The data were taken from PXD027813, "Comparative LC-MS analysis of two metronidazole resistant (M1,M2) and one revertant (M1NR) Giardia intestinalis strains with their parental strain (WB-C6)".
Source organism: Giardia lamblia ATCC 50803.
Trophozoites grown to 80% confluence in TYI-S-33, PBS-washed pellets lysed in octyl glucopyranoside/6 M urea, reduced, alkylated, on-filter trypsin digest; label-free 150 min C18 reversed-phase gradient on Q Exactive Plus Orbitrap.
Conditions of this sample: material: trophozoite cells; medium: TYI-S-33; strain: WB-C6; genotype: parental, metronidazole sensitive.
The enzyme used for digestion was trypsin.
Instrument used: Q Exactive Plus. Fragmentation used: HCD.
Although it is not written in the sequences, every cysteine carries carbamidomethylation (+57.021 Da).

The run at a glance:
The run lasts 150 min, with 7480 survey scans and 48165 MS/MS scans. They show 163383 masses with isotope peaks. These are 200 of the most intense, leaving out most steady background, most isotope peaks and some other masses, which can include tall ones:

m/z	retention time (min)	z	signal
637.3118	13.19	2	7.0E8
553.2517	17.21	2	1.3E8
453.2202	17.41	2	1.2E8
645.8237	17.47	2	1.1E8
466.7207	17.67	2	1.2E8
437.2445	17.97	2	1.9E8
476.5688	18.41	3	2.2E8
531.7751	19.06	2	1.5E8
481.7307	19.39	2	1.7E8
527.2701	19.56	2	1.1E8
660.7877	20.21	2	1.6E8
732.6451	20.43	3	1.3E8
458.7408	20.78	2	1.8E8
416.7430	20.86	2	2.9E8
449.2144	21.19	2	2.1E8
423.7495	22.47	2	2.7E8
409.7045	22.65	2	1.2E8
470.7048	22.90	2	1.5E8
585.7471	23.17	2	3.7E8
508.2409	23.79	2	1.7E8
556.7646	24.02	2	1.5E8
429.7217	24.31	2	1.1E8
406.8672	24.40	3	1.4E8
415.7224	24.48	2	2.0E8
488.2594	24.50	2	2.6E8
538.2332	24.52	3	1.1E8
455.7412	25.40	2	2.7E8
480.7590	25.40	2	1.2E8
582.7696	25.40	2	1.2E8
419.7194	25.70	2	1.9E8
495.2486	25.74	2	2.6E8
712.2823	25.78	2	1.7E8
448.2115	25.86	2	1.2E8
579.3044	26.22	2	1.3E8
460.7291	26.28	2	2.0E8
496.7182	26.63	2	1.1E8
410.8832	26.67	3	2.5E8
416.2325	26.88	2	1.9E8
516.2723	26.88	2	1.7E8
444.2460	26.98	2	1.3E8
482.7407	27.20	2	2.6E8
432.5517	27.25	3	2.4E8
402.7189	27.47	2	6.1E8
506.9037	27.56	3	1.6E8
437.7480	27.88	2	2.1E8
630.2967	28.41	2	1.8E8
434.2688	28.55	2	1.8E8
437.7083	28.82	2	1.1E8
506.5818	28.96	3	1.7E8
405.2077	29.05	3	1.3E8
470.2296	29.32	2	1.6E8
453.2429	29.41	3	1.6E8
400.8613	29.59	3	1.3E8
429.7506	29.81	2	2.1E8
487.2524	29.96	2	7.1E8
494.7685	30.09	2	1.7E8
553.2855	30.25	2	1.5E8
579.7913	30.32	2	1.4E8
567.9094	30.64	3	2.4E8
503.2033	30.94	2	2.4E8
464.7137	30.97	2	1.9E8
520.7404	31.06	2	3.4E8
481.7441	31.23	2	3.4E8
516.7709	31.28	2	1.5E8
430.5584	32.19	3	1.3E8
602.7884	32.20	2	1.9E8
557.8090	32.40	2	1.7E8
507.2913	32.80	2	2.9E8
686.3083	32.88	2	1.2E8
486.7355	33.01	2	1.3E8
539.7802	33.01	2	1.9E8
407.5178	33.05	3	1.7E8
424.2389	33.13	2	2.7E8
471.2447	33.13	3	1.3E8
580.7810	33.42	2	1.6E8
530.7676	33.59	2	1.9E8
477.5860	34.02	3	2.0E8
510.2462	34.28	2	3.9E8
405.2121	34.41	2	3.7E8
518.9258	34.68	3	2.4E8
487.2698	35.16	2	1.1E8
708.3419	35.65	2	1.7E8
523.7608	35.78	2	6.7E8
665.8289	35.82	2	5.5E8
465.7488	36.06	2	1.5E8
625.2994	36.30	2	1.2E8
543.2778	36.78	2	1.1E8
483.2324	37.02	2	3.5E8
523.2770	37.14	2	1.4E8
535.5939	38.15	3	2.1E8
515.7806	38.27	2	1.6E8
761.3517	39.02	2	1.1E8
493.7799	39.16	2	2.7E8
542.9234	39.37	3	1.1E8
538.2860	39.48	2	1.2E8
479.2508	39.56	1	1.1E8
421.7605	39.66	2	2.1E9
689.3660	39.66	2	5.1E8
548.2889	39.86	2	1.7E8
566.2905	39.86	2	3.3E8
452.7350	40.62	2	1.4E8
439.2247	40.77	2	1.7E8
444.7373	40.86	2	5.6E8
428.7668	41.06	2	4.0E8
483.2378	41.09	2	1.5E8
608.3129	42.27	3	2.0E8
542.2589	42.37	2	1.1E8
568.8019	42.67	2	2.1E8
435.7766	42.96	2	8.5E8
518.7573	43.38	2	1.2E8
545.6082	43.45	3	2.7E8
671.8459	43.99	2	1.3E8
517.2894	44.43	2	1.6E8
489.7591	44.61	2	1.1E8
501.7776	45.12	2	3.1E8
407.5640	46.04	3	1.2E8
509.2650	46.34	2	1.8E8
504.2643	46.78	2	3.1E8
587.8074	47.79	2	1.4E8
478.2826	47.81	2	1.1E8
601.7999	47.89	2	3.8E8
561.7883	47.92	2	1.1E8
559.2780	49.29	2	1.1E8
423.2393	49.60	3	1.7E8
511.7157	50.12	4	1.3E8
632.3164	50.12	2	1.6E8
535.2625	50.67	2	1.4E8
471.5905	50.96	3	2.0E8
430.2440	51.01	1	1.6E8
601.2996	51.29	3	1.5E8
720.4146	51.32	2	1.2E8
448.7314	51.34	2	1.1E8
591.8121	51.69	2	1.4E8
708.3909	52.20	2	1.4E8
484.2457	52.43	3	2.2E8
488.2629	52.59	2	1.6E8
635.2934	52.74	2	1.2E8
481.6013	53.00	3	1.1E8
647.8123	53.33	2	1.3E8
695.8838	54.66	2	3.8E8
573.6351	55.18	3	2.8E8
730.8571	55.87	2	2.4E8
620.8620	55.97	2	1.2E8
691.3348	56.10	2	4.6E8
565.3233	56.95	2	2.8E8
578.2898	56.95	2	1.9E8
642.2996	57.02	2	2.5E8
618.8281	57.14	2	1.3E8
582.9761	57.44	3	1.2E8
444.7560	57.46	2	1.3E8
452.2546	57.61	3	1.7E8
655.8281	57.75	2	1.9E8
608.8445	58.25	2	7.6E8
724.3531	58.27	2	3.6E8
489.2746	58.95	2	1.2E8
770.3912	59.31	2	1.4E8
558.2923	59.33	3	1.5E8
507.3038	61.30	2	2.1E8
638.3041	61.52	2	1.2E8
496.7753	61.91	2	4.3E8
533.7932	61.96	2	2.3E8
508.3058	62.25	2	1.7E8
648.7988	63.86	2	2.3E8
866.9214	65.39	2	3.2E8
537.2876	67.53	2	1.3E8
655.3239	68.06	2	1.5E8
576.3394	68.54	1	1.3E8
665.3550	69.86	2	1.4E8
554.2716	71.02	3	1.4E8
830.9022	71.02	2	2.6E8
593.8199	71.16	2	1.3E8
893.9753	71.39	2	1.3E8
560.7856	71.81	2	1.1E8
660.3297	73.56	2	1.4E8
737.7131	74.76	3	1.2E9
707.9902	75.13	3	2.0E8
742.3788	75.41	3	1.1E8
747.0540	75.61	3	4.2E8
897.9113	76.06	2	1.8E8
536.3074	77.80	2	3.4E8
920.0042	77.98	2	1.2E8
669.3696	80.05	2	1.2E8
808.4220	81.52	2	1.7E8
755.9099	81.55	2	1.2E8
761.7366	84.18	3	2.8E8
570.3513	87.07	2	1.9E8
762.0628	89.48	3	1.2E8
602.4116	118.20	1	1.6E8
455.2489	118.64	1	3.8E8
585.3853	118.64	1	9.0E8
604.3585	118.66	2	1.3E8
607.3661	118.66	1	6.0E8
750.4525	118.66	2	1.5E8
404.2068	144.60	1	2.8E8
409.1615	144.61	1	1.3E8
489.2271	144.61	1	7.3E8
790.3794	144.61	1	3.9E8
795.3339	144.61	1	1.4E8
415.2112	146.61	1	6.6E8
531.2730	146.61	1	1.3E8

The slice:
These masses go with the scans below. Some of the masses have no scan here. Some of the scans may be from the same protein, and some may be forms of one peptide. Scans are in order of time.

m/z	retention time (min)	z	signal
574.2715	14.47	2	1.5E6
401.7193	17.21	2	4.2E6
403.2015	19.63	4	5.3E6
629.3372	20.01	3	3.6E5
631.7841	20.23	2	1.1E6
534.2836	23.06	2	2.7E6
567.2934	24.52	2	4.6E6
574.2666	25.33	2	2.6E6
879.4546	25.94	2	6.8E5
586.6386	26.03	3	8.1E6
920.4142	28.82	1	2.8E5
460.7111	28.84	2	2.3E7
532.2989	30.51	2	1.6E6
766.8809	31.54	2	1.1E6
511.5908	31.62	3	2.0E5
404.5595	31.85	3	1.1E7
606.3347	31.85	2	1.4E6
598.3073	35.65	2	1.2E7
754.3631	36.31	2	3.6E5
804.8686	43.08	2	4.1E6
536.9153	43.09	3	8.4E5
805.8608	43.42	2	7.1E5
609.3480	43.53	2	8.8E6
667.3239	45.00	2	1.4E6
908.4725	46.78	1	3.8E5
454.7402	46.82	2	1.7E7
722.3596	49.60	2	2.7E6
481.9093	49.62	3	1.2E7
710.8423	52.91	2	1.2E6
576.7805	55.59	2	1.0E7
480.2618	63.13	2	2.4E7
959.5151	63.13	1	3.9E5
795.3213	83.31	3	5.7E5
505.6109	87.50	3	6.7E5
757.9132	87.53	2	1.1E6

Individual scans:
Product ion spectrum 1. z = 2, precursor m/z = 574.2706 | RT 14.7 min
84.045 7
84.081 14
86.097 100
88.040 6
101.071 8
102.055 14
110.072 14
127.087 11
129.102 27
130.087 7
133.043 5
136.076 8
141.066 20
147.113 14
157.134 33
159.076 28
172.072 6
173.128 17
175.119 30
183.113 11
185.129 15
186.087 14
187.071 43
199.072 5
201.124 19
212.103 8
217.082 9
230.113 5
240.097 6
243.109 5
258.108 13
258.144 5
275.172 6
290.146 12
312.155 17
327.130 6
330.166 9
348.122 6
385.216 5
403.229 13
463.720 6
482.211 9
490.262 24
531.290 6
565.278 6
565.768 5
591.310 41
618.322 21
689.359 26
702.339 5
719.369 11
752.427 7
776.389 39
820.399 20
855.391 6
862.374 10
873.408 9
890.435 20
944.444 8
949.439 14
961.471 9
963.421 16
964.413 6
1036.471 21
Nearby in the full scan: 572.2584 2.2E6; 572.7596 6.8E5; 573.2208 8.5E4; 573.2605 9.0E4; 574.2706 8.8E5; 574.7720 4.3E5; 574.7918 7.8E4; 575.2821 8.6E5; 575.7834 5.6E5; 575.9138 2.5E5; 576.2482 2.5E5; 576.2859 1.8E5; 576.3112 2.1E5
Sequence: ADANGQTSIDR (0.99)
Fragment annotation: imm Q-NH3 = 84.045 | imm L/I = 86.097 | imm D = 88.040 | imm Q = 101.071 | a2 = 159.076 | internal NG = 172.072 | internal SI-CO = 173.128 | y1 = 175.119 | internal SI-H2O = 183.113 | internal AN = 186.087 | b2 = 187.071 | internal SI = 201.124 | a3 = 230.113 | b3-H2O = 240.097 | internal ANG = 243.109 | b3 = 258.108 | y2 = 290.146 | y3-H2O = 385.216 | y3 = 403.229 | y4 = 490.262 | y5 = 591.310 | y6-NH3 = 702.339 | y6 = 719.369 | y7 = 776.389 | y8-NH3 = 873.408 | y8 = 890.435 | y9-NH3 = 944.444 | y9 = 961.471

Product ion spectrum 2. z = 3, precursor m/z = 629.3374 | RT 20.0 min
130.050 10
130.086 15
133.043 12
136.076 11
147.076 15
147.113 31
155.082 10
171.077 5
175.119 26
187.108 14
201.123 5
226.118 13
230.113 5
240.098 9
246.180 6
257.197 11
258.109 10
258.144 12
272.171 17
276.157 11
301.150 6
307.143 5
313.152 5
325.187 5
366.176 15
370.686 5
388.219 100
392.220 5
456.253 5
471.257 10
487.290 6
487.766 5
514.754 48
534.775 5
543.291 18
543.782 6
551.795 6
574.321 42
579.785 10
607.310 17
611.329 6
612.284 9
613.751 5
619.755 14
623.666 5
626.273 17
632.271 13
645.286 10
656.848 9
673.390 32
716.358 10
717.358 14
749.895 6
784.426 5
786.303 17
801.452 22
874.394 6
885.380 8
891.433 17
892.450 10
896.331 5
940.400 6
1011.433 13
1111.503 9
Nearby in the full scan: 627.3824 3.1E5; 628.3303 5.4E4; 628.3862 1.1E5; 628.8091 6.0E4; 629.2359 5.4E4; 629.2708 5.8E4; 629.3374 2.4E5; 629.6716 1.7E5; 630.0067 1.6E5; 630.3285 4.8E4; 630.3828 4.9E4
Sequence: KKPGAETSGTQQVSVPGSK (0.90)
Fragment annotation: y1-NH3 = 130.086 | y1 = 147.113 | internal PGA = 226.118 | internal GAE-H2O = 240.098 | b2 = 257.197 | internal GAE = 258.109 | y4 = 388.219 | y8-H2O++ = 392.220 | y9-H2O++ = 456.253 | y5 = 487.290 | b11-NH3++ = 534.775 | b11++ = 543.291 | y6 = 574.321 | b12++ = 607.310 | prec-NH3+++ = 623.666 | b13++ = 656.848 | y7 = 673.390 | b15++ = 749.895 | y8-NH3 = 784.426 | y8 = 801.452

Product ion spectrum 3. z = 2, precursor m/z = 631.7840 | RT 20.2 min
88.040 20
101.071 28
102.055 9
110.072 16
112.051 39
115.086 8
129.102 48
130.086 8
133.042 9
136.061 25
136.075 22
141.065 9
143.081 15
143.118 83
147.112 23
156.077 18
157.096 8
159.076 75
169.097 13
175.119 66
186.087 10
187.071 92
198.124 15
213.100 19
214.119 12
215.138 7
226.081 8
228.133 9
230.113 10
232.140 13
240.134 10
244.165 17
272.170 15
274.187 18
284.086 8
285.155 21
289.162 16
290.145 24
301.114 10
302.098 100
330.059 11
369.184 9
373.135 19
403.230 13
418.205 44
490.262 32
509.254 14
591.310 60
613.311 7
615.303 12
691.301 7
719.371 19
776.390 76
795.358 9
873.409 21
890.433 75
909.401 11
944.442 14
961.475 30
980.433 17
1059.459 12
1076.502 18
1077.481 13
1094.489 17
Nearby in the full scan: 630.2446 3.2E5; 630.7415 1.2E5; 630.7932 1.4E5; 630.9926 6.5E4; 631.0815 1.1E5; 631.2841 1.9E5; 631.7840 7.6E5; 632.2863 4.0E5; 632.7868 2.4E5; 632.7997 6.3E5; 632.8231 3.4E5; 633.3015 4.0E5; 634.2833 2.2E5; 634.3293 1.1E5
Relative to scan 1, this peptide measures about 115.03 Da heavier. Shared peaks include that scan's y2, y3, y4, y5, y6, y7, y8 and y9. Moved by the same mass: scan 1's b2 to 302.098 (b3 here), b3 to 373.135 (b4 here).
Sequence: DADANGQTSIDR (0.99)
Fragment annotation: a1 = 88.040 | imm Q = 101.071 | a2 = 159.076 | y1 = 175.119 | internal AN = 186.087 | b2 = 187.071 | internal QT = 230.113 | b3-H2O = 284.086 | y2 = 290.145 | internal DAN = 301.114 | b3 = 302.098 | b4 = 373.135 | y3 = 403.230 | y4 = 490.262 | y5 = 591.310 | y6 = 719.371 | y7 = 776.390 | y8-NH3 = 873.409 | y8 = 890.433 | y9-NH3 = 944.442 | y9 = 961.475 | y10 = 1076.502

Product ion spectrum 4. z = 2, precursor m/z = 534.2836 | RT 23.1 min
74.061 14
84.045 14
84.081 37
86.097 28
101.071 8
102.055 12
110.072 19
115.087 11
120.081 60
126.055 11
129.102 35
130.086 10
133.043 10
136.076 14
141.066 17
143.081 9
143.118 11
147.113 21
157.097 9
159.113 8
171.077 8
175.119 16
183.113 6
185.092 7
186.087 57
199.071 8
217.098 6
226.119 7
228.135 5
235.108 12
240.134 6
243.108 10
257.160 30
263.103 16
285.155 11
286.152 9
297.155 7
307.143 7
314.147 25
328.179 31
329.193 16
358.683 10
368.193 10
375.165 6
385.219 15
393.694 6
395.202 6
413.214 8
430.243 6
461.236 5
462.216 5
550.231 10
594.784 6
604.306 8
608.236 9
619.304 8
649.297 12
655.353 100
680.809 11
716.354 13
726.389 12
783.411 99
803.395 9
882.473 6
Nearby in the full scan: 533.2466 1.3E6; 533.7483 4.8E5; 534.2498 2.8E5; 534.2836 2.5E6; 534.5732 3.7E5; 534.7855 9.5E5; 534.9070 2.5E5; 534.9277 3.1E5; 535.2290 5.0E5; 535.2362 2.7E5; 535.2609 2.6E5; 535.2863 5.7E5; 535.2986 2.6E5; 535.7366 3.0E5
Sequence: GGAVGAPQTPGR (0.99)
Fragment annotation: imm T = 74.061 | imm Q-NH3 = 84.045 | imm Q = 101.071 | y1 = 175.119 | b3 = 186.087 | internal GAP = 226.119 | internal GAV = 228.135 | a4 = 257.160 | b4 = 285.155 | internal APQ = 297.155 | y6++ = 328.179 | y3 = 329.193 | a6 = 385.219 | b6-H2O = 395.202 | b6 = 413.214 | y4 = 430.243 | y6 = 655.353 | y7 = 726.389 | y8 = 783.411 | y9 = 882.473

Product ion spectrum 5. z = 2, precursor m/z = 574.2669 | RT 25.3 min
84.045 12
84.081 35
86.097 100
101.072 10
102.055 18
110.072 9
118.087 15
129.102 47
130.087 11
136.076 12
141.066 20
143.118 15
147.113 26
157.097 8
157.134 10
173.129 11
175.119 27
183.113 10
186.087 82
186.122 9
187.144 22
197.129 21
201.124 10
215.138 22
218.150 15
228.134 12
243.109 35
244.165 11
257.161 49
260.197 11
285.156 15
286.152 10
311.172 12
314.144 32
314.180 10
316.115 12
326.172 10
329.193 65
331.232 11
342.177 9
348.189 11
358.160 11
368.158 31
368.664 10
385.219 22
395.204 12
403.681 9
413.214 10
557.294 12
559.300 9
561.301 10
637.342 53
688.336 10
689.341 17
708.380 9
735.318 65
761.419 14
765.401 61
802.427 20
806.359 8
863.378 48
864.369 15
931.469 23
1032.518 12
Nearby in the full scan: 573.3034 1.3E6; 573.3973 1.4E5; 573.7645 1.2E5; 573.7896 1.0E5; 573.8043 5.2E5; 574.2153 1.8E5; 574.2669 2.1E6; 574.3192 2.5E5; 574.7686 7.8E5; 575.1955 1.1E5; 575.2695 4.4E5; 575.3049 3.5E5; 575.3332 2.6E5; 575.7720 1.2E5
Compared with scan 4, the neutral mass is about 79.97 Da heavier. The peaks in common include scan 4's b3, b4, b6, y1 and y3. Moved by the same mass: that scan's y6 to 735.318, y7 to 806.359, y8 to 863.378.
Sequence: GGAVGAPQT(ph)PGR (0.98)
Fragment annotation: imm Q-NH3 = 84.045 | imm Q = 101.072 | y1 = 175.119 | b3 = 186.087 | internal GAV = 228.134 | a4 = 257.161 | b4 = 285.156 | a5 = 314.180 | y3 = 329.193 | b5 = 342.177 | a6 = 385.219 | b6-H2O = 395.204 | y7++ = 403.681 | b6 = 413.214 | y6-H3PO4 = 637.342 | y7-H3PO4 = 708.380 | y6 = 735.318 | y8-H3PO4 = 765.401 | y7 = 806.359 | y8 = 863.378

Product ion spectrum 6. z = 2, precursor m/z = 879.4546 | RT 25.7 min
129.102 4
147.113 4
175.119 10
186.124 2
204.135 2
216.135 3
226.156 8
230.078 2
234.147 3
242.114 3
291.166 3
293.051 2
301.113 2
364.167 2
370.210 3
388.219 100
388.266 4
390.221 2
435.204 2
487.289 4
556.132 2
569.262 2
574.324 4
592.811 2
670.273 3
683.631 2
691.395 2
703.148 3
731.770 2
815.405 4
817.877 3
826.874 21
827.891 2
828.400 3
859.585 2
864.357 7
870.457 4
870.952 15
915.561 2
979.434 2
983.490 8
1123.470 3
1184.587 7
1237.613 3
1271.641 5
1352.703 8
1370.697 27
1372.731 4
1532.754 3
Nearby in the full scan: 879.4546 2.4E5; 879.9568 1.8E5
Relative to scan 2, the neutral mass is about 128.10 Da lighter. Recurring here: that scan's y1, y4, y5 and y6.
Sequence: KPGAETSGTQQVSVPGSK (0.90)
Fragment annotation: y1-H2O = 129.102 | y1 = 147.113 | y2-H2O = 216.135 | b2 = 226.156 | y2 = 234.147 | internal PGS = 242.114 | y3 = 291.166 | y4-H2O = 370.210 | y4 = 388.219 | y5 = 487.289 | y6 = 574.324 | y17++ = 815.405 | prec-H2O++ = 870.457 | prec-NH3++ = 870.952 | b12 = 1184.587 | b13 = 1271.641 | b14-H2O = 1352.703 | b14 = 1370.697 | y16 = 1532.754

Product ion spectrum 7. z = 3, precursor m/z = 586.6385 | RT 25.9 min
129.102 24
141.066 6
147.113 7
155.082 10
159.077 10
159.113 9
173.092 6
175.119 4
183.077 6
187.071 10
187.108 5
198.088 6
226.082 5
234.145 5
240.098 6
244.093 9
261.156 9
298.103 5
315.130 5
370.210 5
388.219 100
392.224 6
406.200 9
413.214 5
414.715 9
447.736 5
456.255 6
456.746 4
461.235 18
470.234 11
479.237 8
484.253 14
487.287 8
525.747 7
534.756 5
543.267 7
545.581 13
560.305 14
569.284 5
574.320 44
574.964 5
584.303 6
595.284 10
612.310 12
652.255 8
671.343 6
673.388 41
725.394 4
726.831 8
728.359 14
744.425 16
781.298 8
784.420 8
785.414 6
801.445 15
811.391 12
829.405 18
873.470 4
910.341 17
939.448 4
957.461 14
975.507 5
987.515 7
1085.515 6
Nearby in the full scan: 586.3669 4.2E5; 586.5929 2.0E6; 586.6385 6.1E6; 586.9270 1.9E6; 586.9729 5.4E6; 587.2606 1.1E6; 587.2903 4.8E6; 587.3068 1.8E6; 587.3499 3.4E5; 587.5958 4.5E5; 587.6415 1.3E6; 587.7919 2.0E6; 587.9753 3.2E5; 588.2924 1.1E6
The same neutral mass as scan 6, in a different charge state and at about the same time. Shared peaks include that scan's y1, y2, y4, y5 and y6.
Sequence: KPGAETSGTQQVSVPGSK (0.99)
Fragment annotation: y1-H2O = 129.102 | internal GT-H2O = 141.066 | y1 = 147.113 | internal PG = 155.082 | internal GT = 159.077 | internal VS-CO = 159.113 | internal VS = 187.108 | y2 = 234.145 | y4-H2O = 370.210 | y4 = 388.219 | y8-H2O++ = 392.224 | b9-H2O++ = 406.200 | y9-H2O++ = 456.255 | y9-NH3++ = 456.746 | b10-H2O++ = 470.234 | b10++ = 479.237 | y5 = 487.287 | b11-NH3++ = 534.756 | b11++ = 543.267 | y6 = 574.320 | b6 = 584.303 | y7 = 673.388 | b8 = 728.359 | y8-NH3 = 784.420 | y8 = 801.445 | b9-H2O = 811.391 | b9 = 829.405 | b10-H2O = 939.448 | b10 = 957.461 | b11 = 1085.515
Likely interfering peptide: GENEALVAENK (2+), giving b2 = 187.071 | y2 = 261.156 | y4 = 461.235 | y5 = 560.305 | y7 = 744.425 | y8 = 873.470 | y9 = 987.515

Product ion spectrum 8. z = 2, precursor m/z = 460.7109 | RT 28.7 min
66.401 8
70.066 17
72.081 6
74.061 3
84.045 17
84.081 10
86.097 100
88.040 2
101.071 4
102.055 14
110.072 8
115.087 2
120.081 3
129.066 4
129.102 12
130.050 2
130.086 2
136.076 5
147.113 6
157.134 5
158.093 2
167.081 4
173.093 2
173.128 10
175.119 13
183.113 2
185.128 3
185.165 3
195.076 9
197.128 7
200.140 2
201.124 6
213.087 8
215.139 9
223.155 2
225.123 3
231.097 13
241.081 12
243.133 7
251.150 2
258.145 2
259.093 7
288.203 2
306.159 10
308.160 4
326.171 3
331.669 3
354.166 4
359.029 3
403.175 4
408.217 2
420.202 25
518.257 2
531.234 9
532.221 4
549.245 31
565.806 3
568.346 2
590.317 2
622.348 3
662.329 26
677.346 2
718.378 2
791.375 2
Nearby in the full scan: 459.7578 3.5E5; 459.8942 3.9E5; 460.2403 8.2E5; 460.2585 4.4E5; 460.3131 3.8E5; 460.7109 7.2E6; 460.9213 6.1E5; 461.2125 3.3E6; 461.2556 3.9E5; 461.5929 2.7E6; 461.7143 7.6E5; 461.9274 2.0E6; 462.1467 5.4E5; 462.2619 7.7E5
Sequence: EELENMR (0.99)
Fragment annotation: imm E-H2O = 84.045 | imm L/I = 86.097 | a1 = 102.055 | y1-NH3 = 158.093 | y1 = 175.119 | internal EL-CO = 215.139 | internal EL-H2O = 225.123 | a2 = 231.097 | b2-H2O = 241.081 | internal EL = 243.133 | b2 = 259.093 | y2 = 306.159 | y5++ = 331.669 | b3-H2O = 354.166 | y3-NH3 = 403.175 | y3 = 420.202 | y4-H2O = 531.234 | y4-NH3 = 532.221 | y4 = 549.245 | y5 = 662.329 | y6 = 791.375

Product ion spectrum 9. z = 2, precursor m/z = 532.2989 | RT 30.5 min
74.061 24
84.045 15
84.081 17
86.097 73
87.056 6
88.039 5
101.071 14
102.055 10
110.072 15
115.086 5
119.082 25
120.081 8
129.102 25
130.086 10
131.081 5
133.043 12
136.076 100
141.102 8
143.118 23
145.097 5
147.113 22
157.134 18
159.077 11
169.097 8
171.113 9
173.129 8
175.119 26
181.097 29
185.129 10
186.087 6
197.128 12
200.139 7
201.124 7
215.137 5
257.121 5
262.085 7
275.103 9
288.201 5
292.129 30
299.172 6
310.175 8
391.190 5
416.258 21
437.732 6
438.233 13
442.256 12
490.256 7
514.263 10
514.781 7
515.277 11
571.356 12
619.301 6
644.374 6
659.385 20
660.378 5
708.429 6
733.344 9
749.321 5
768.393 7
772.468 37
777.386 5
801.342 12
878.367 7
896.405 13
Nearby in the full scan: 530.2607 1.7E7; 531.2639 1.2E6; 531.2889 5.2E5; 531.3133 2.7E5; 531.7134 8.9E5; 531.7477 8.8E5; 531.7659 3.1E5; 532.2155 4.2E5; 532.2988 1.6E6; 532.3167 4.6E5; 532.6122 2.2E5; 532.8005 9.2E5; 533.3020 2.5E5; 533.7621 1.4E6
Sequence: YQINELRK (0.90)
Fragment annotation: imm E-H2O = 84.045 | imm K-NH3 = 84.081 | imm L/I = 86.097 | imm N = 87.056 | imm Q = 101.071 | imm E = 102.055 | y1-H2O = 129.102 | y1-NH3 = 130.086 | imm Y = 136.076 | y1 = 147.113 | b2-NH3 = 275.103 | b2 = 292.129 | y7-NH3++ = 442.256 | y5 = 659.385 | y6 = 772.468

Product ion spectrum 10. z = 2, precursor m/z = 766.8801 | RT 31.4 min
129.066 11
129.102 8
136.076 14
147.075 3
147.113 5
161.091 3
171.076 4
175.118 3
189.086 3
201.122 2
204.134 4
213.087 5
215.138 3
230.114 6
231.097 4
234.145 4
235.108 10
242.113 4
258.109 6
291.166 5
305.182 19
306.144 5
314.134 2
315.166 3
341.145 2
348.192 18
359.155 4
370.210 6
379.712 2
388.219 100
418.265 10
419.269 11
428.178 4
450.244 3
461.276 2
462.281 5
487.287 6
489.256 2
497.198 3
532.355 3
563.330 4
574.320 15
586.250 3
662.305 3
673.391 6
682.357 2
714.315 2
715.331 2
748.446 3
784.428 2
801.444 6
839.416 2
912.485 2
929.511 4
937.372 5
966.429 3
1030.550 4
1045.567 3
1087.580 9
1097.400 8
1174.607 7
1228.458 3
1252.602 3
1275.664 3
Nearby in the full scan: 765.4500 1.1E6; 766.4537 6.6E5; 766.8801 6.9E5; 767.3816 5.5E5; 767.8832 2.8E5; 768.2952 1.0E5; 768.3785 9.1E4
Compared with scan 7, this peptide measures about 225.15 Da lighter. The peaks in common include that scan's y1, y2, y4, y5, y6, y7 and y8. Moved by the same mass: scan 7's b6 to 359.155 (b4 here).
Sequence: GAETSGTQQVSVPGSK (0.99)
Fragment annotation: b2 = 129.066 | y1-H2O = 129.102 | y1 = 147.113 | internal TS-CO = 161.091 | internal TS-H2O = 171.076 | internal TS = 189.086 | internal ET-H2O = 213.087 | a3 = 230.114 | internal ET = 231.097 | y2 = 234.145 | internal PGS = 242.113 | b3 = 258.109 | y3 = 291.166 | internal QVS = 315.166 | b4-H2O = 341.145 | b4 = 359.155 | y4-H2O = 370.210 | y4 = 388.219 | b5-H2O = 428.178 | y5 = 487.287 | y6 = 574.320 | b7-H2O = 586.250 | y7 = 673.391 | b8-H2O = 714.315 | y8-NH3 = 784.428 | y8 = 801.444 | y9-NH3 = 912.485 | y9 = 929.511 | y10 = 1030.550 | y11 = 1087.580 | y12 = 1174.607 | y13 = 1275.664

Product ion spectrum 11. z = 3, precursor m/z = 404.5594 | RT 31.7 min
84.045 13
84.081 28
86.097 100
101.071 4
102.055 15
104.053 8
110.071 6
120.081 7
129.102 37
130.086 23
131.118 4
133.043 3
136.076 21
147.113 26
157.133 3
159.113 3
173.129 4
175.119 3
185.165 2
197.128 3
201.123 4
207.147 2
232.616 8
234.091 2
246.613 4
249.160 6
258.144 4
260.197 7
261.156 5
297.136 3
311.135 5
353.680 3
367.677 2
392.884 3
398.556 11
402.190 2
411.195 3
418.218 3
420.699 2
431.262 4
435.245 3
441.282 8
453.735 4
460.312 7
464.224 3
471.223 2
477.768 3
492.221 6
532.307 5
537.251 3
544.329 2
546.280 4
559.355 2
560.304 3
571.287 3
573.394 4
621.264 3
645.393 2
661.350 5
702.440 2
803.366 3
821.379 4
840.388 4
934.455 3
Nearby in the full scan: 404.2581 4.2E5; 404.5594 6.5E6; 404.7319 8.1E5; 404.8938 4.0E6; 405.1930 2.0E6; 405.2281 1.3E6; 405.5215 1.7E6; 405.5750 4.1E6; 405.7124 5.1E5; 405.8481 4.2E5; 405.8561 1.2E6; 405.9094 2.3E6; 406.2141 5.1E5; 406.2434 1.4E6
Sequence: EKDHELSLLK (0.99)
Fragment annotation: imm E-H2O = 84.045 | imm K-NH3 = 84.081 | imm L/I = 86.097 | a1 = 102.055 | imm H = 110.071 | y1-H2O = 129.102 | y1-NH3 = 130.086 | y1 = 147.113 | internal LS-CO = 173.129 | internal LS = 201.123 | b4-H2O++ = 246.613 | b2 = 258.144 | y2 = 260.197 | b5-H2O++ = 311.135 | b6-H2O++ = 367.677 | prec-H2O+++ = 398.556 | b7-H2O++ = 411.195 | y4 = 460.312 | y8++ = 477.768 | b4-H2O = 492.221 | y5 = 573.394 | b5-H2O = 621.264 | y6 = 702.440 | b7-H2O = 821.379 | b8-H2O = 934.455

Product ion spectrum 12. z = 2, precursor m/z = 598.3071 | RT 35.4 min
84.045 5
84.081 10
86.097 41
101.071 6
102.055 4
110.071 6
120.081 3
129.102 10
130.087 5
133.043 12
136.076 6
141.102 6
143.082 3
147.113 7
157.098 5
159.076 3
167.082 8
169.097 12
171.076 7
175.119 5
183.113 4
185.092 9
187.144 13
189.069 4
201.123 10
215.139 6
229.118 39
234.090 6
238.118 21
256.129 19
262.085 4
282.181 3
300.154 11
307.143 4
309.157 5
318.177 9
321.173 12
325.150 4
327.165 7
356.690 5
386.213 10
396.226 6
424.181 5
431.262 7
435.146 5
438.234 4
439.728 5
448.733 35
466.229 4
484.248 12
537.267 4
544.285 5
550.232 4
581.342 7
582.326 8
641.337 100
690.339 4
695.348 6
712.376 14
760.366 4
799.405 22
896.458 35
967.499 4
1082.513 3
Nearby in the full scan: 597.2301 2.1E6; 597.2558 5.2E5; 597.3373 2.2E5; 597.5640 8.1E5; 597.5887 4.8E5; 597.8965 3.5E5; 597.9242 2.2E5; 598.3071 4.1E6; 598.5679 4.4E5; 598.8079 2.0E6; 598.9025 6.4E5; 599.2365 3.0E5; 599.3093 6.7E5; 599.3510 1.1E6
Sequence: LDAPSAPGTPNR (0.99)
Fragment annotation: imm L/I = 86.097 | internal AP-CO = 141.102 | internal PS-CO = 157.098 | internal SA = 159.076 | internal PS-H2O = 167.082 | internal AP = 169.097 | y1 = 175.119 | internal PS = 185.092 | a2 = 201.123 | b2 = 229.118 | internal APS-H2O = 238.118 | internal APS = 256.129 | b3 = 300.154 | y6++ = 321.173 | internal APSA = 327.165 | y7++ = 356.690 | y3 = 386.213 | y9-H2O++ = 439.728 | y9++ = 448.733 | b5-H2O = 466.229 | b5 = 484.248 | b6-H2O = 537.267 | y5 = 544.285 | y6 = 641.337 | y7-NH3 = 695.348 | y7 = 712.376 | y8 = 799.405 | y9 = 896.458 | y10 = 967.499 | y11 = 1082.513

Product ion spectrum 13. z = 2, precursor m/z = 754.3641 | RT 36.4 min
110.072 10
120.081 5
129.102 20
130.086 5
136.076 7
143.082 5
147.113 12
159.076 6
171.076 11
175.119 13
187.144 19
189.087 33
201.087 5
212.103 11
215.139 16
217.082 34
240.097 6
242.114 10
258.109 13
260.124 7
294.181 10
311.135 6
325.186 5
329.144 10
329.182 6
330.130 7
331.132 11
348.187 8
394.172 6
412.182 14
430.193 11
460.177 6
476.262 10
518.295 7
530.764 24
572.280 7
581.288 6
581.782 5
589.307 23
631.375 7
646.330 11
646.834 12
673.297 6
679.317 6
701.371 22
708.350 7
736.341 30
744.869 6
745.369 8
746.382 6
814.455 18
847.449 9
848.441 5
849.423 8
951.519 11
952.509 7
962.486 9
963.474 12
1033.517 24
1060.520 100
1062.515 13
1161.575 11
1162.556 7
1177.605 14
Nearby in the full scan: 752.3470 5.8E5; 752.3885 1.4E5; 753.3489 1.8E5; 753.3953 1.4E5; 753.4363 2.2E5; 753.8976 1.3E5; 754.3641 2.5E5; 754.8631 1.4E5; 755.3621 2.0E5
Sequence: STSATPNLGGQSTMR (0.99)
Fragment annotation: b2-H2O = 171.076 | y1 = 175.119 | b2 = 189.087 | internal TSA-H2O = 242.114 | b3-H2O = 258.109 | internal TSA = 260.124 | internal PNL = 325.186 | b4-H2O = 329.144 | b5-H2O = 430.193 | y10++ = 530.764 | y11-H2O++ = 572.280 | y11++ = 581.288 | y6 = 679.317 | y7 = 736.341 | y8 = 849.423 | y9 = 963.474 | y10 = 1060.520 | y11 = 1161.575

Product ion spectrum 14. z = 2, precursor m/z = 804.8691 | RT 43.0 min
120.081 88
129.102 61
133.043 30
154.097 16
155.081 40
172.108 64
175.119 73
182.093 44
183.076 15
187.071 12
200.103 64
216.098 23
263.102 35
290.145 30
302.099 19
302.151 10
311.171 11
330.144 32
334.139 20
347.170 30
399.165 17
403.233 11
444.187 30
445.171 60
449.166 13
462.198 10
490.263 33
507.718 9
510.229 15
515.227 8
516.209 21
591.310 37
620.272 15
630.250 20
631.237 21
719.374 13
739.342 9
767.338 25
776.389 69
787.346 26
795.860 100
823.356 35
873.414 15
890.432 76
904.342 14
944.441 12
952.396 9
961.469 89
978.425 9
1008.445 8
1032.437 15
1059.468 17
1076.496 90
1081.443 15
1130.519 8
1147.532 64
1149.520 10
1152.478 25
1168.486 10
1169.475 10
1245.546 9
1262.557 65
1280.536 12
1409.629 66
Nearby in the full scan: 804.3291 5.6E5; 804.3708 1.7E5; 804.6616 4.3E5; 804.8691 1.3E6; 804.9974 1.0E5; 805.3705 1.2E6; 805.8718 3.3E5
Relative to scan 3, the neutral mass is about 346.17 Da heavier. The peaks in common include that scan's y3, y4, y5, y6, y7, y8, y9 and y10.
Sequence: QAFDADANGQTSIDR (0.99)
Fragment annotation: imm F = 120.081 | a2 = 172.108 | y1 = 175.119 | b2-H2O = 182.093 | b2-NH3 = 183.076 | internal DA = 187.071 | b2 = 200.103 | internal FD = 263.102 | y2 = 290.145 | internal DAD = 302.099 | b3-NH3 = 330.144 | internal AFD = 334.139 | b3 = 347.170 | y3 = 403.233 | b4-H2O = 444.187 | b4-NH3 = 445.171 | internal FDAD = 449.166 | b4 = 462.198 | y4 = 490.263 | b5-H2O = 515.227 | b5-NH3 = 516.209 | y5 = 591.310 | b6-H2O = 630.250 | b6-NH3 = 631.237 | y6 = 719.374 | y7 = 776.389 | prec-H2O++ = 795.860 | y8 = 890.432 | y9-NH3 = 944.441 | y9 = 961.469 | y10-NH3 = 1059.468 | y10 = 1076.496 | y11 = 1147.532 | y12 = 1262.557 | y13 = 1409.629

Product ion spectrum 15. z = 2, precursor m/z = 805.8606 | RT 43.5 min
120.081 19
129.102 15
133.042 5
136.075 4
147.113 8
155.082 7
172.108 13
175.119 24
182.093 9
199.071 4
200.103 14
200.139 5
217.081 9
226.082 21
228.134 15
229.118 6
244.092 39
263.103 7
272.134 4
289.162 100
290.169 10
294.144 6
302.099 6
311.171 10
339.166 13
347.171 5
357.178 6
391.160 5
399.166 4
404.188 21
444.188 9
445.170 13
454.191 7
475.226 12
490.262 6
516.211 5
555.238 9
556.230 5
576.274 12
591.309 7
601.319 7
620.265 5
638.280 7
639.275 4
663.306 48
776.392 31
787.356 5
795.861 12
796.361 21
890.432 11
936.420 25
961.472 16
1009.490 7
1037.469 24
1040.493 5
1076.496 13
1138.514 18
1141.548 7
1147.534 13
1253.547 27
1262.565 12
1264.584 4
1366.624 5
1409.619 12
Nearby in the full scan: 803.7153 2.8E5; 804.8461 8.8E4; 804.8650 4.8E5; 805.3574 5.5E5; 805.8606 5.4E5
Sequence: QAFDADANGQTSIDR isolated at M+2 (0.90)
Fragment annotation: imm F = 120.081 | a2 = 172.108 | y1 = 175.119 | b2-H2O = 182.093 | b2 = 200.103 | y2-H2O = 272.134 | internal DAD = 302.099 | b3 = 347.171 | b4-H2O = 444.188 | b4-NH3 = 445.170 | y4 = 490.262 | b5-NH3 = 516.211 | y5 = 591.309 | y7 = 776.392 | prec-H2O++ = 795.861 | prec-H2O++ M+1 = 796.361 | y8 = 890.432 | y9 = 961.472 | y10 = 1076.496 | y11 = 1147.534 | y12 = 1262.565 | y13 = 1409.619

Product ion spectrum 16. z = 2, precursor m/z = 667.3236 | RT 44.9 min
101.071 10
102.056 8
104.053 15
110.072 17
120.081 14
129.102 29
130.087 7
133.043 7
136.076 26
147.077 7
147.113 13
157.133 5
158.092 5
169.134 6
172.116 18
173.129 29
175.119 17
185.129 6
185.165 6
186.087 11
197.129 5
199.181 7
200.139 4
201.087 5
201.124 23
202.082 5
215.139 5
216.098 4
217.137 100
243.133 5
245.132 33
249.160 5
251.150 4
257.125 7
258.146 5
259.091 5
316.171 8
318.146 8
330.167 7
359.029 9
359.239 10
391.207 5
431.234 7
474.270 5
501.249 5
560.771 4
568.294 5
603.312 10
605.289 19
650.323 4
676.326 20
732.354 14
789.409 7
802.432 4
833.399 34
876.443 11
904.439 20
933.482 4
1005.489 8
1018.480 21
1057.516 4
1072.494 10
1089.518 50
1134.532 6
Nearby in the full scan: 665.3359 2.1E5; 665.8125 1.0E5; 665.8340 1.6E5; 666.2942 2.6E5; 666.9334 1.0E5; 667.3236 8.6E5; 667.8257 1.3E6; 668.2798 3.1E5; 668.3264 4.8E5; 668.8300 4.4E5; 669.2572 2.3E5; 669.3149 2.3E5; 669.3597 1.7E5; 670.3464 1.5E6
Sequence: MIANATEEDIAR (0.99)
Fragment annotation: imm E = 102.056 | imm M = 104.053 | internal IA-CO = 157.133 | y1-NH3 = 158.092 | y1 = 175.119 | internal IA = 185.129 | internal AN = 186.087 | a2 = 217.137 | b2 = 245.132 | internal ANA = 257.125 | internal EE = 259.091 | b3 = 316.171 | y3 = 359.239 | y4 = 474.270 | b5 = 501.249 | y5 = 603.312 | y6 = 732.354 | y7 = 833.399 | y8 = 904.439 | y9 = 1018.480 | y10-NH3 = 1072.494 | y10 = 1089.518

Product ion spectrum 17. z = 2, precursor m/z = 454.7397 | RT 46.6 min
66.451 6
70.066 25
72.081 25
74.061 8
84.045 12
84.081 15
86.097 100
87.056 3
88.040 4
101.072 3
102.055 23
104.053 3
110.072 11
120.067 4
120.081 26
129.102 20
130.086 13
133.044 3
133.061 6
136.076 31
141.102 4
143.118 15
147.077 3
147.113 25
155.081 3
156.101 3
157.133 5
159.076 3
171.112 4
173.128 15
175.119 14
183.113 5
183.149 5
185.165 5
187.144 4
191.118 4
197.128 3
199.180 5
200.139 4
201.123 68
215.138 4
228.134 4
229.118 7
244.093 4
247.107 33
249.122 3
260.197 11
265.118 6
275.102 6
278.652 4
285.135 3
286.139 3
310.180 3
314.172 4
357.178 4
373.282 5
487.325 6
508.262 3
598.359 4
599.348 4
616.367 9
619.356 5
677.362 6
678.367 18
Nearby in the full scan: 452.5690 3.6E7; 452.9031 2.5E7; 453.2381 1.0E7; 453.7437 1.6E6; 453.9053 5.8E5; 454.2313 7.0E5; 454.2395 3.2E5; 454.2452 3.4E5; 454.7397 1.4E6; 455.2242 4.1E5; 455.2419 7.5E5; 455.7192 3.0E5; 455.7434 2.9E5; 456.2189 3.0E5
Sequence: EYENLLK (0.98)
Fragment annotation: imm E-H2O = 84.045 | imm K-NH3 = 84.081 | imm L/I = 86.097 | imm N = 87.056 | a1 = 102.055 | y1-H2O = 129.102 | y1-NH3 = 130.086 | imm Y = 136.076 | y1 = 147.113 | y2 = 260.197 | a2 = 265.118 | b2-H2O = 275.102 | internal ENL = 357.178 | y3 = 373.282 | y4 = 487.325 | y5-H2O = 598.359 | y5 = 616.367

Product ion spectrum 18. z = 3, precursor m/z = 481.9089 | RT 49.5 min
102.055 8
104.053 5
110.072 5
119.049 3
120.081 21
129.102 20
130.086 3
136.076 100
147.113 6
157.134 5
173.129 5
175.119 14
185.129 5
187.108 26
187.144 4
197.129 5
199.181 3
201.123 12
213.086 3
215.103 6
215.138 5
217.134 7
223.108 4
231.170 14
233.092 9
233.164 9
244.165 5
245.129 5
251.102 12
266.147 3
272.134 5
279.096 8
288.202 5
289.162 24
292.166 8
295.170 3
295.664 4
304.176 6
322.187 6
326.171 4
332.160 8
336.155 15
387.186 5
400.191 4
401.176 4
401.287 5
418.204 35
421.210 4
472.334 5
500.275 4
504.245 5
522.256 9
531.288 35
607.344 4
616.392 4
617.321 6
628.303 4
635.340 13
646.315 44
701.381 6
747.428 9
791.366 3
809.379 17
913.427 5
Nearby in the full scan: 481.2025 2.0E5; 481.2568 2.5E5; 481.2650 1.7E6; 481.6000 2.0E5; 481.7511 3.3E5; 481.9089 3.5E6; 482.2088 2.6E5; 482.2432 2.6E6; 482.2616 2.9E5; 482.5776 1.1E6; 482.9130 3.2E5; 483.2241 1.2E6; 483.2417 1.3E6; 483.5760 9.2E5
Sequence: YKETIYDLENR (0.98)
Fragment annotation: imm E = 102.055 | imm Y = 136.076 | y1 = 175.119 | internal TI-CO = 187.144 | internal TI-H2O = 197.129 | internal TI = 215.138 | internal YD-CO = 251.102 | y4++ = 266.147 | y2-NH3 = 272.134 | internal YD = 279.096 | y2 = 289.162 | b2 = 292.166 | y3-H2O = 400.191 | y3-NH3 = 401.176 | y3 = 418.204 | b3 = 421.210 | b4-H2O = 504.245 | b4 = 522.256 | y4 = 531.288 | a5 = 607.344 | y5-H2O = 628.303 | b5 = 635.340 | y5 = 646.315 | y6-H2O = 791.366 | y6 = 809.379 | b7 = 913.427

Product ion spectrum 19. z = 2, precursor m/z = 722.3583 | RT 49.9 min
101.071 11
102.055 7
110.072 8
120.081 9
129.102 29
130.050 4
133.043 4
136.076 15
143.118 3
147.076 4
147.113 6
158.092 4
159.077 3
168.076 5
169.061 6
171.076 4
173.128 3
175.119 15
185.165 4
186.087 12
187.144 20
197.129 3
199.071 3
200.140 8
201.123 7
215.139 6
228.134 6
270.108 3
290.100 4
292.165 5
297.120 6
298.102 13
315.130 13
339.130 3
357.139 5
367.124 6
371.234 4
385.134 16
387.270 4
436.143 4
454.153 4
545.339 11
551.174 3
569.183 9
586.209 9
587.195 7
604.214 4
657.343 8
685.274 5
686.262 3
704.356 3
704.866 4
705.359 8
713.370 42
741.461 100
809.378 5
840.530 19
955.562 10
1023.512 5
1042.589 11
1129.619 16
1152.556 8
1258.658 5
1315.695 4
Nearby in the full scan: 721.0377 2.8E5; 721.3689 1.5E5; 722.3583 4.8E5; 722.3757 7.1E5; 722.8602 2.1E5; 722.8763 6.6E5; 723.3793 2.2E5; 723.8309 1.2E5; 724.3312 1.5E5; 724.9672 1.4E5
The same neutral mass as scan 18, in a different charge state and at about the same time. Recurring here: that scan's b2, y1 and y6.
Sequence: YKETIYDLENR (0.90)
Fragment annotation: imm E = 102.055 | imm Y = 136.076 | y1-NH3 = 158.092 | y1 = 175.119 | b2 = 292.165 | y6 = 809.378 | y8 = 1023.512 | y9 = 1152.556
Likely interfering peptide: QGESSDVPVGTIVR (2+), giving b2 = 186.087 | b3 = 315.130 | y3 = 387.270 | y5 = 545.339 | y7 = 741.461 | y8 = 840.530 | y9 = 955.562 | y10 = 1042.589 | y11 = 1129.619 | y12 = 1258.658

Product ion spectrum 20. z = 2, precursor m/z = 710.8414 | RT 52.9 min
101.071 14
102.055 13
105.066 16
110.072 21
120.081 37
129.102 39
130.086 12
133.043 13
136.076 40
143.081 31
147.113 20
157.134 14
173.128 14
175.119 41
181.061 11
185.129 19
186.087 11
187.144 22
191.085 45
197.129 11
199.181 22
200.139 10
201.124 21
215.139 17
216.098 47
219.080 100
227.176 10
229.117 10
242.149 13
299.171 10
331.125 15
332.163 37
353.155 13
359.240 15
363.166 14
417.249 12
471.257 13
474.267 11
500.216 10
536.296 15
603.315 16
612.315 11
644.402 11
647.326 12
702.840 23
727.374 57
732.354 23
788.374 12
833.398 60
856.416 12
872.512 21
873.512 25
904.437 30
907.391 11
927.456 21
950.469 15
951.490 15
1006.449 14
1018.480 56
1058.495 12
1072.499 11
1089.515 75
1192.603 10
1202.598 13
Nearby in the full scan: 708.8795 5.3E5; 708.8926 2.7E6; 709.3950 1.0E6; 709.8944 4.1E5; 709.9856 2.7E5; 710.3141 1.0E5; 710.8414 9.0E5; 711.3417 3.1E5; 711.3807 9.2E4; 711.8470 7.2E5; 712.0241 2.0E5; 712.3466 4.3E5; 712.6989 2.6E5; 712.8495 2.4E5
Relative to scan 16, the neutral mass is about 87.04 Da heavier. Recurring here: that scan's y3, y4, y5, y6, y7, y8, y9 and y10. Moved by the same mass: scan 16's b2 to 332.163 (b3 here).
Sequence: SMIANATEEDIAR (0.99)
Fragment annotation: imm E = 102.055 | y1 = 175.119 | a2 = 191.085 | b2 = 219.080 | internal IAN = 299.171 | b3 = 332.163 | y3 = 359.240 | y4 = 474.267 | b5-NH3 = 500.216 | y5 = 603.315 | y6 = 732.354 | y7 = 833.398 | y8 = 904.437 | y9 = 1018.480 | y10-NH3 = 1072.499 | y10 = 1089.515 | y11 = 1202.598

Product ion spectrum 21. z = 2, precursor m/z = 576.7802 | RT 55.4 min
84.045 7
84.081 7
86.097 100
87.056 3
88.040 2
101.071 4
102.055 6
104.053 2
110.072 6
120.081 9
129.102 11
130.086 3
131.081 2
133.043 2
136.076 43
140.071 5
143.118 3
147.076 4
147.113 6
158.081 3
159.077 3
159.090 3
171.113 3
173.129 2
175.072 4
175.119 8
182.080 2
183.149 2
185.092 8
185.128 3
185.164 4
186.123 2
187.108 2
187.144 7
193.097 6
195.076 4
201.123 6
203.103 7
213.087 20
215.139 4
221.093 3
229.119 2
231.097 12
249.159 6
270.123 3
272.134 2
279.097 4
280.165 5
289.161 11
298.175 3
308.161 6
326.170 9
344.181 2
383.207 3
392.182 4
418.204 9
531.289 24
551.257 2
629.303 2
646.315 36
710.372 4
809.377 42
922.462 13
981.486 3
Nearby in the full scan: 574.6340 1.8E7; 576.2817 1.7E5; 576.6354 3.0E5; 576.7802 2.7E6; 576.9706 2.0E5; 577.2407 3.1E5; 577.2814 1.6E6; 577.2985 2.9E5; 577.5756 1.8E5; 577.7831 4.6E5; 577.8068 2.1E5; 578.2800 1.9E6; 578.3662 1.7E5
Against scan 18, the neutral mass is about 291.16 Da lighter. Shared peaks include that scan's y1, y2, y3, y4, y5 and y6. Moved by the same mass: scan 18's b4 to 231.097 (b2 here), b5 to 344.181 (b3 here).
Sequence: ETIYDLENR (0.99)
Fragment annotation: imm E-H2O = 84.045 | imm L/I = 86.097 | imm N = 87.056 | imm D = 88.040 | a1 = 102.055 | imm Y = 136.076 | y1 = 175.119 | internal TI-CO = 187.144 | internal DL-CO = 201.123 | a2 = 203.103 | b2-H2O = 213.087 | internal TI = 215.139 | internal DL = 229.119 | b2 = 231.097 | y2-NH3 = 272.134 | internal YD = 279.097 | y2 = 289.161 | b3-H2O = 326.170 | b3 = 344.181 | internal IYD = 392.182 | y3 = 418.204 | y4 = 531.289 | y5 = 646.315 | y6 = 809.377 | y7 = 922.462

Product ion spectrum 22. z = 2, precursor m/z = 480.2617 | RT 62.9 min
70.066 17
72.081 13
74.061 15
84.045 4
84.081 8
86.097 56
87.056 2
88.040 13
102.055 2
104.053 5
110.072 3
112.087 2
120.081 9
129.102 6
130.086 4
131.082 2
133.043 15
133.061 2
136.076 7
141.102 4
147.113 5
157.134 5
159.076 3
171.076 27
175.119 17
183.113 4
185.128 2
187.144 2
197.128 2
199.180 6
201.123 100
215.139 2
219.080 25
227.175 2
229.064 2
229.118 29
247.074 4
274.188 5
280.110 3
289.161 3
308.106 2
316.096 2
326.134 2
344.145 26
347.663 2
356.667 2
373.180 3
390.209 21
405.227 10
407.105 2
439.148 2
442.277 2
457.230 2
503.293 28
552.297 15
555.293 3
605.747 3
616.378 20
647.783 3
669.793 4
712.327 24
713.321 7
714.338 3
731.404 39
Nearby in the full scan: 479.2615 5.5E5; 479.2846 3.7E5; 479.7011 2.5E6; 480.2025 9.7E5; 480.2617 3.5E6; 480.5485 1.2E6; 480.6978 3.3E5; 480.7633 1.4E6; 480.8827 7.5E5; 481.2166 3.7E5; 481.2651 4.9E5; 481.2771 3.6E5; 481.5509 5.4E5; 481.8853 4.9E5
Sequence: DLDLLTNR (0.99)
Fragment annotation: imm T = 74.061 | imm L/I = 86.097 | imm N = 87.056 | a1 = 88.040 | imm R-NH3 = 112.087 | y1 = 175.119 | internal LT-CO = 187.144 | internal LT-H2O = 197.128 | internal LL-CO = 199.180 | a2 = 201.123 | internal LT = 215.139 | internal LL = 227.175 | b2 = 229.118 | y2 = 289.161 | b3-H2O = 326.134 | b3 = 344.145 | y3-NH3 = 373.180 | y3 = 390.209 | b4 = 457.230 | y4 = 503.293 | b5-H2O = 552.297 | y5 = 616.378 | y6 = 731.404

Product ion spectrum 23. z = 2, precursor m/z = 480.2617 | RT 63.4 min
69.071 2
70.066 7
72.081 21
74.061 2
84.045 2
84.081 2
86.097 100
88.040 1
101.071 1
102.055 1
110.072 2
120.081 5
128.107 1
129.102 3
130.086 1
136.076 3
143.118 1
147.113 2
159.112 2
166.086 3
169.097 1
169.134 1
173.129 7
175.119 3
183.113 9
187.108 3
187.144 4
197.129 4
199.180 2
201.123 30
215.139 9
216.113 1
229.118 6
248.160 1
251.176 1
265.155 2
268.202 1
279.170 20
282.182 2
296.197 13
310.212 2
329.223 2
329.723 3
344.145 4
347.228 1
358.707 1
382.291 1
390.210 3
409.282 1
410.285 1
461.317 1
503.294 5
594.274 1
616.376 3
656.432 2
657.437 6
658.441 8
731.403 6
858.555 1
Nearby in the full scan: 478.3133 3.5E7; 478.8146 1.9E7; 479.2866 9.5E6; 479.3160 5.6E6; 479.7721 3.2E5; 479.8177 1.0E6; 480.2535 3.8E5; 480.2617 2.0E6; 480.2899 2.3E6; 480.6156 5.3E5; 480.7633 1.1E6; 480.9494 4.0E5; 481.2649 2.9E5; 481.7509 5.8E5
The same precursor as scan 22. Shared peaks include that scan's b2, b3, y1, y3, y4, y5 and y6.
Sequence: DLDLLTNR (0.98)
Fragment annotation: imm T = 74.061 | imm L/I = 86.097 | a1 = 88.040 | y1 = 175.119 | internal LT-CO = 187.144 | internal LT-H2O = 197.129 | a2 = 201.123 | internal LT = 215.139 | b2 = 229.118 | b3 = 344.145 | y3 = 390.210 | y4 = 503.294 | y5 = 616.376 | y6 = 731.403

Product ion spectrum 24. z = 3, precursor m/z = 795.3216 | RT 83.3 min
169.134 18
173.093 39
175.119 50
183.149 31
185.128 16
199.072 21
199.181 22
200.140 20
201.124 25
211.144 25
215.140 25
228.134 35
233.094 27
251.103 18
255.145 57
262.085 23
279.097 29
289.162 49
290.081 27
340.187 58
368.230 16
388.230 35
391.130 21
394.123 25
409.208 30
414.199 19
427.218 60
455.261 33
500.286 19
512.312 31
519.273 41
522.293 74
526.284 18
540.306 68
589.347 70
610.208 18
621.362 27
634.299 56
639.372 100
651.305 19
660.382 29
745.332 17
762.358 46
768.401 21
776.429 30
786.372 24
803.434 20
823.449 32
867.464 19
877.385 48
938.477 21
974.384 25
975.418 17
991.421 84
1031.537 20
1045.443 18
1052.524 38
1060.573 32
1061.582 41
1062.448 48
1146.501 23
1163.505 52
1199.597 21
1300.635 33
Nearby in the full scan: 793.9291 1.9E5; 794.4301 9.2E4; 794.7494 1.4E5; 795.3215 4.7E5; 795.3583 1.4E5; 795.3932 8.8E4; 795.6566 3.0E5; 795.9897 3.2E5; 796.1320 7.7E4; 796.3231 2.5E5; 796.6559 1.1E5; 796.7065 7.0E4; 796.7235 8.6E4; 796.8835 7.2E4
Sequence: YDDSEMFTTMTANDQDMVNR (0.99)
Fragment annotation: y1 = 175.119 | a2 = 251.103 | b2 = 279.097 | y2 = 289.162 | y3 = 388.230 | b3 = 394.123 | y4 = 519.273 | b5 = 610.208 | y5 = 634.299 | y6-NH3 = 745.332 | y6 = 762.358 | y7 = 877.385 | y8-NH3 = 974.384 | y8 = 991.421 | y9-NH3 = 1045.443 | y9 = 1062.448 | y10-NH3 = 1146.501 | y10 = 1163.505

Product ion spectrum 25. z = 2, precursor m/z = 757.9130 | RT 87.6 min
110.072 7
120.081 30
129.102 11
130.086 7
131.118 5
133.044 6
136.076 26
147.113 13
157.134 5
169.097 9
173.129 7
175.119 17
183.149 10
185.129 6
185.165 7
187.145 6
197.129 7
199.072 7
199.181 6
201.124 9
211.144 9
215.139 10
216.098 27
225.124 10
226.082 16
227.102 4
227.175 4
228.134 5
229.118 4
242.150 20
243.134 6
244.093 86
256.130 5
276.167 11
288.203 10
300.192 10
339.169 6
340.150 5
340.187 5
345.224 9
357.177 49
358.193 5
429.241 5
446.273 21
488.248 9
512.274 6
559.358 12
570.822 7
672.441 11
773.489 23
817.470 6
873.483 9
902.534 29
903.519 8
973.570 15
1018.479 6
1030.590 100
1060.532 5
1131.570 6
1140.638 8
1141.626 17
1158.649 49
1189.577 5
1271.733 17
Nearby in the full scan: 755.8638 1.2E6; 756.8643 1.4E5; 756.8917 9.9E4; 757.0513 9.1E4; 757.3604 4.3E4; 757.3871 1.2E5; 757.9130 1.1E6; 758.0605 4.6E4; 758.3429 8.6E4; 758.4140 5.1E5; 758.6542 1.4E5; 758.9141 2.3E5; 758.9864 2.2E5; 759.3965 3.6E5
Sequence: NELQGAETLITGLR (0.99)
Fragment annotation: y1 = 175.119 | internal TL-CO = 187.145 | internal TL-H2O = 197.129 | internal LI-CO = 199.181 | internal TL = 215.139 | a2 = 216.098 | internal EL-H2O = 225.124 | b2-H2O = 226.082 | internal LI = 227.175 | internal LQ = 242.150 | internal EL = 243.134 | b2 = 244.093 | y2 = 288.203 | b3-H2O = 339.169 | b3-NH3 = 340.150 | y3 = 345.224 | b3 = 357.177 | y4 = 446.273 | y5 = 559.358 | y11-H2O++ = 570.822 | y6 = 672.441 | y7 = 773.489 | y8 = 902.534 | y9 = 973.570 | y10 = 1030.590 | y11-H2O = 1140.638 | y11-NH3 = 1141.626 | y11 = 1158.649 | y12 = 1271.733

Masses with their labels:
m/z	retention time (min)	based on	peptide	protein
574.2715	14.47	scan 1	ADANGQTSIDR	Uncharacterized protein (A8BKV3)
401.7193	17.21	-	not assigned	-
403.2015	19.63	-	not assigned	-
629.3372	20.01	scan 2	KKPGAETSGTQQVSVPGSK	Uncharacterized protein (A8BKV3)
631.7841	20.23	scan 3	DADANGQTSIDR	Uncharacterized protein (A8BKV3)
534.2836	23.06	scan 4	GGAVGAPQTPGR	Uncharacterized protein (A8BKV3)
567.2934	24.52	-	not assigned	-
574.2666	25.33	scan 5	GGAVGAPQT(ph)PGR	Uncharacterized protein (A8BKV3)
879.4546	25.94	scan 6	KPGAETSGTQQVSVPGSK	Uncharacterized protein (A8BKV3)
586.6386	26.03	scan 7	KPGAETSGTQQVSVPGSK	Uncharacterized protein (A8BKV3)
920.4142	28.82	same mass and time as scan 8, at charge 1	EELENMR	Uncharacterized protein (A8BKV3)
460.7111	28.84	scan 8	EELENMR	Uncharacterized protein (A8BKV3)
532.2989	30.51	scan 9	YQINELRK	Uncharacterized protein (A8BKV3)
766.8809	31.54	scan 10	GAETSGTQQVSVPGSK	Uncharacterized protein (A8BKV3)
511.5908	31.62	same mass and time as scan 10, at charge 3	GAETSGTQQVSVPGSK	Uncharacterized protein (A8BKV3)
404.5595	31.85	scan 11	EKDHELSLLK	Uncharacterized protein (A8BKV3)
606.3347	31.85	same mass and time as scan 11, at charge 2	EKDHELSLLK	Uncharacterized protein (A8BKV3)
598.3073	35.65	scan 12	LDAPSAPGTPNR	Uncharacterized protein (A8BKV3)
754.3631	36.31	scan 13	STSATPNLGGQSTMR	Uncharacterized protein (A8BKV3)
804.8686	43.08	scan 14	QAFDADANGQTSIDR	Uncharacterized protein (A8BKV3)
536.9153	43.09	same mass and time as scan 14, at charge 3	QAFDADANGQTSIDR	Uncharacterized protein (A8BKV3)
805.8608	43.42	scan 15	QAFDADANGQTSIDR isolated at M+2	Uncharacterized protein (A8BKV3)
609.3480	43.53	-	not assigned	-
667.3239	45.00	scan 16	MIANATEEDIAR	Uncharacterized protein (A8BKV3)
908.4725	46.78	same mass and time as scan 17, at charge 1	EYENLLK	Uncharacterized protein (A8BKV3)
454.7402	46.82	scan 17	EYENLLK	Uncharacterized protein (A8BKV3)
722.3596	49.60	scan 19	YKETIYDLENR	Uncharacterized protein (A8BKV3)
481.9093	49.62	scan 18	YKETIYDLENR	Uncharacterized protein (A8BKV3)
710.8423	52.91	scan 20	SMIANATEEDIAR	Uncharacterized protein (A8BKV3)
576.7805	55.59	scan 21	ETIYDLENR	Uncharacterized protein (A8BKV3)
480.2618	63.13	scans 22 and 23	DLDLLTNR	Uncharacterized protein (A8BKV3)
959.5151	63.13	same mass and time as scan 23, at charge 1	DLDLLTNR	Uncharacterized protein (A8BKV3)
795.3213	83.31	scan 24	YDDSEMFTTMTANDQDMVNR	Uncharacterized protein (A8BKV3)
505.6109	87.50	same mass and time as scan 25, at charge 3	NELQGAETLITGLR	Uncharacterized protein (A8BKV3)
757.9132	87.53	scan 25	NELQGAETLITGLR	Uncharacterized protein (A8BKV3)

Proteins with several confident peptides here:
- Scans 1, 2, 3, 4, 5, 6, 7, 8, 9, 10, 11, 12, 13, 14, 15, 16, 17, 18, 19, 20, 21, 22, 23, 24 and 25: 20 peptides of Uncharacterized protein (GL50803_005883, A8BKV3). These scans cover residues 38-56, 63-75, 84-95, 250-264, 269-280, 283-302, 320-342, 346-355, 367-381, 384-397, 506-516 and 523-529 of its 562 residues.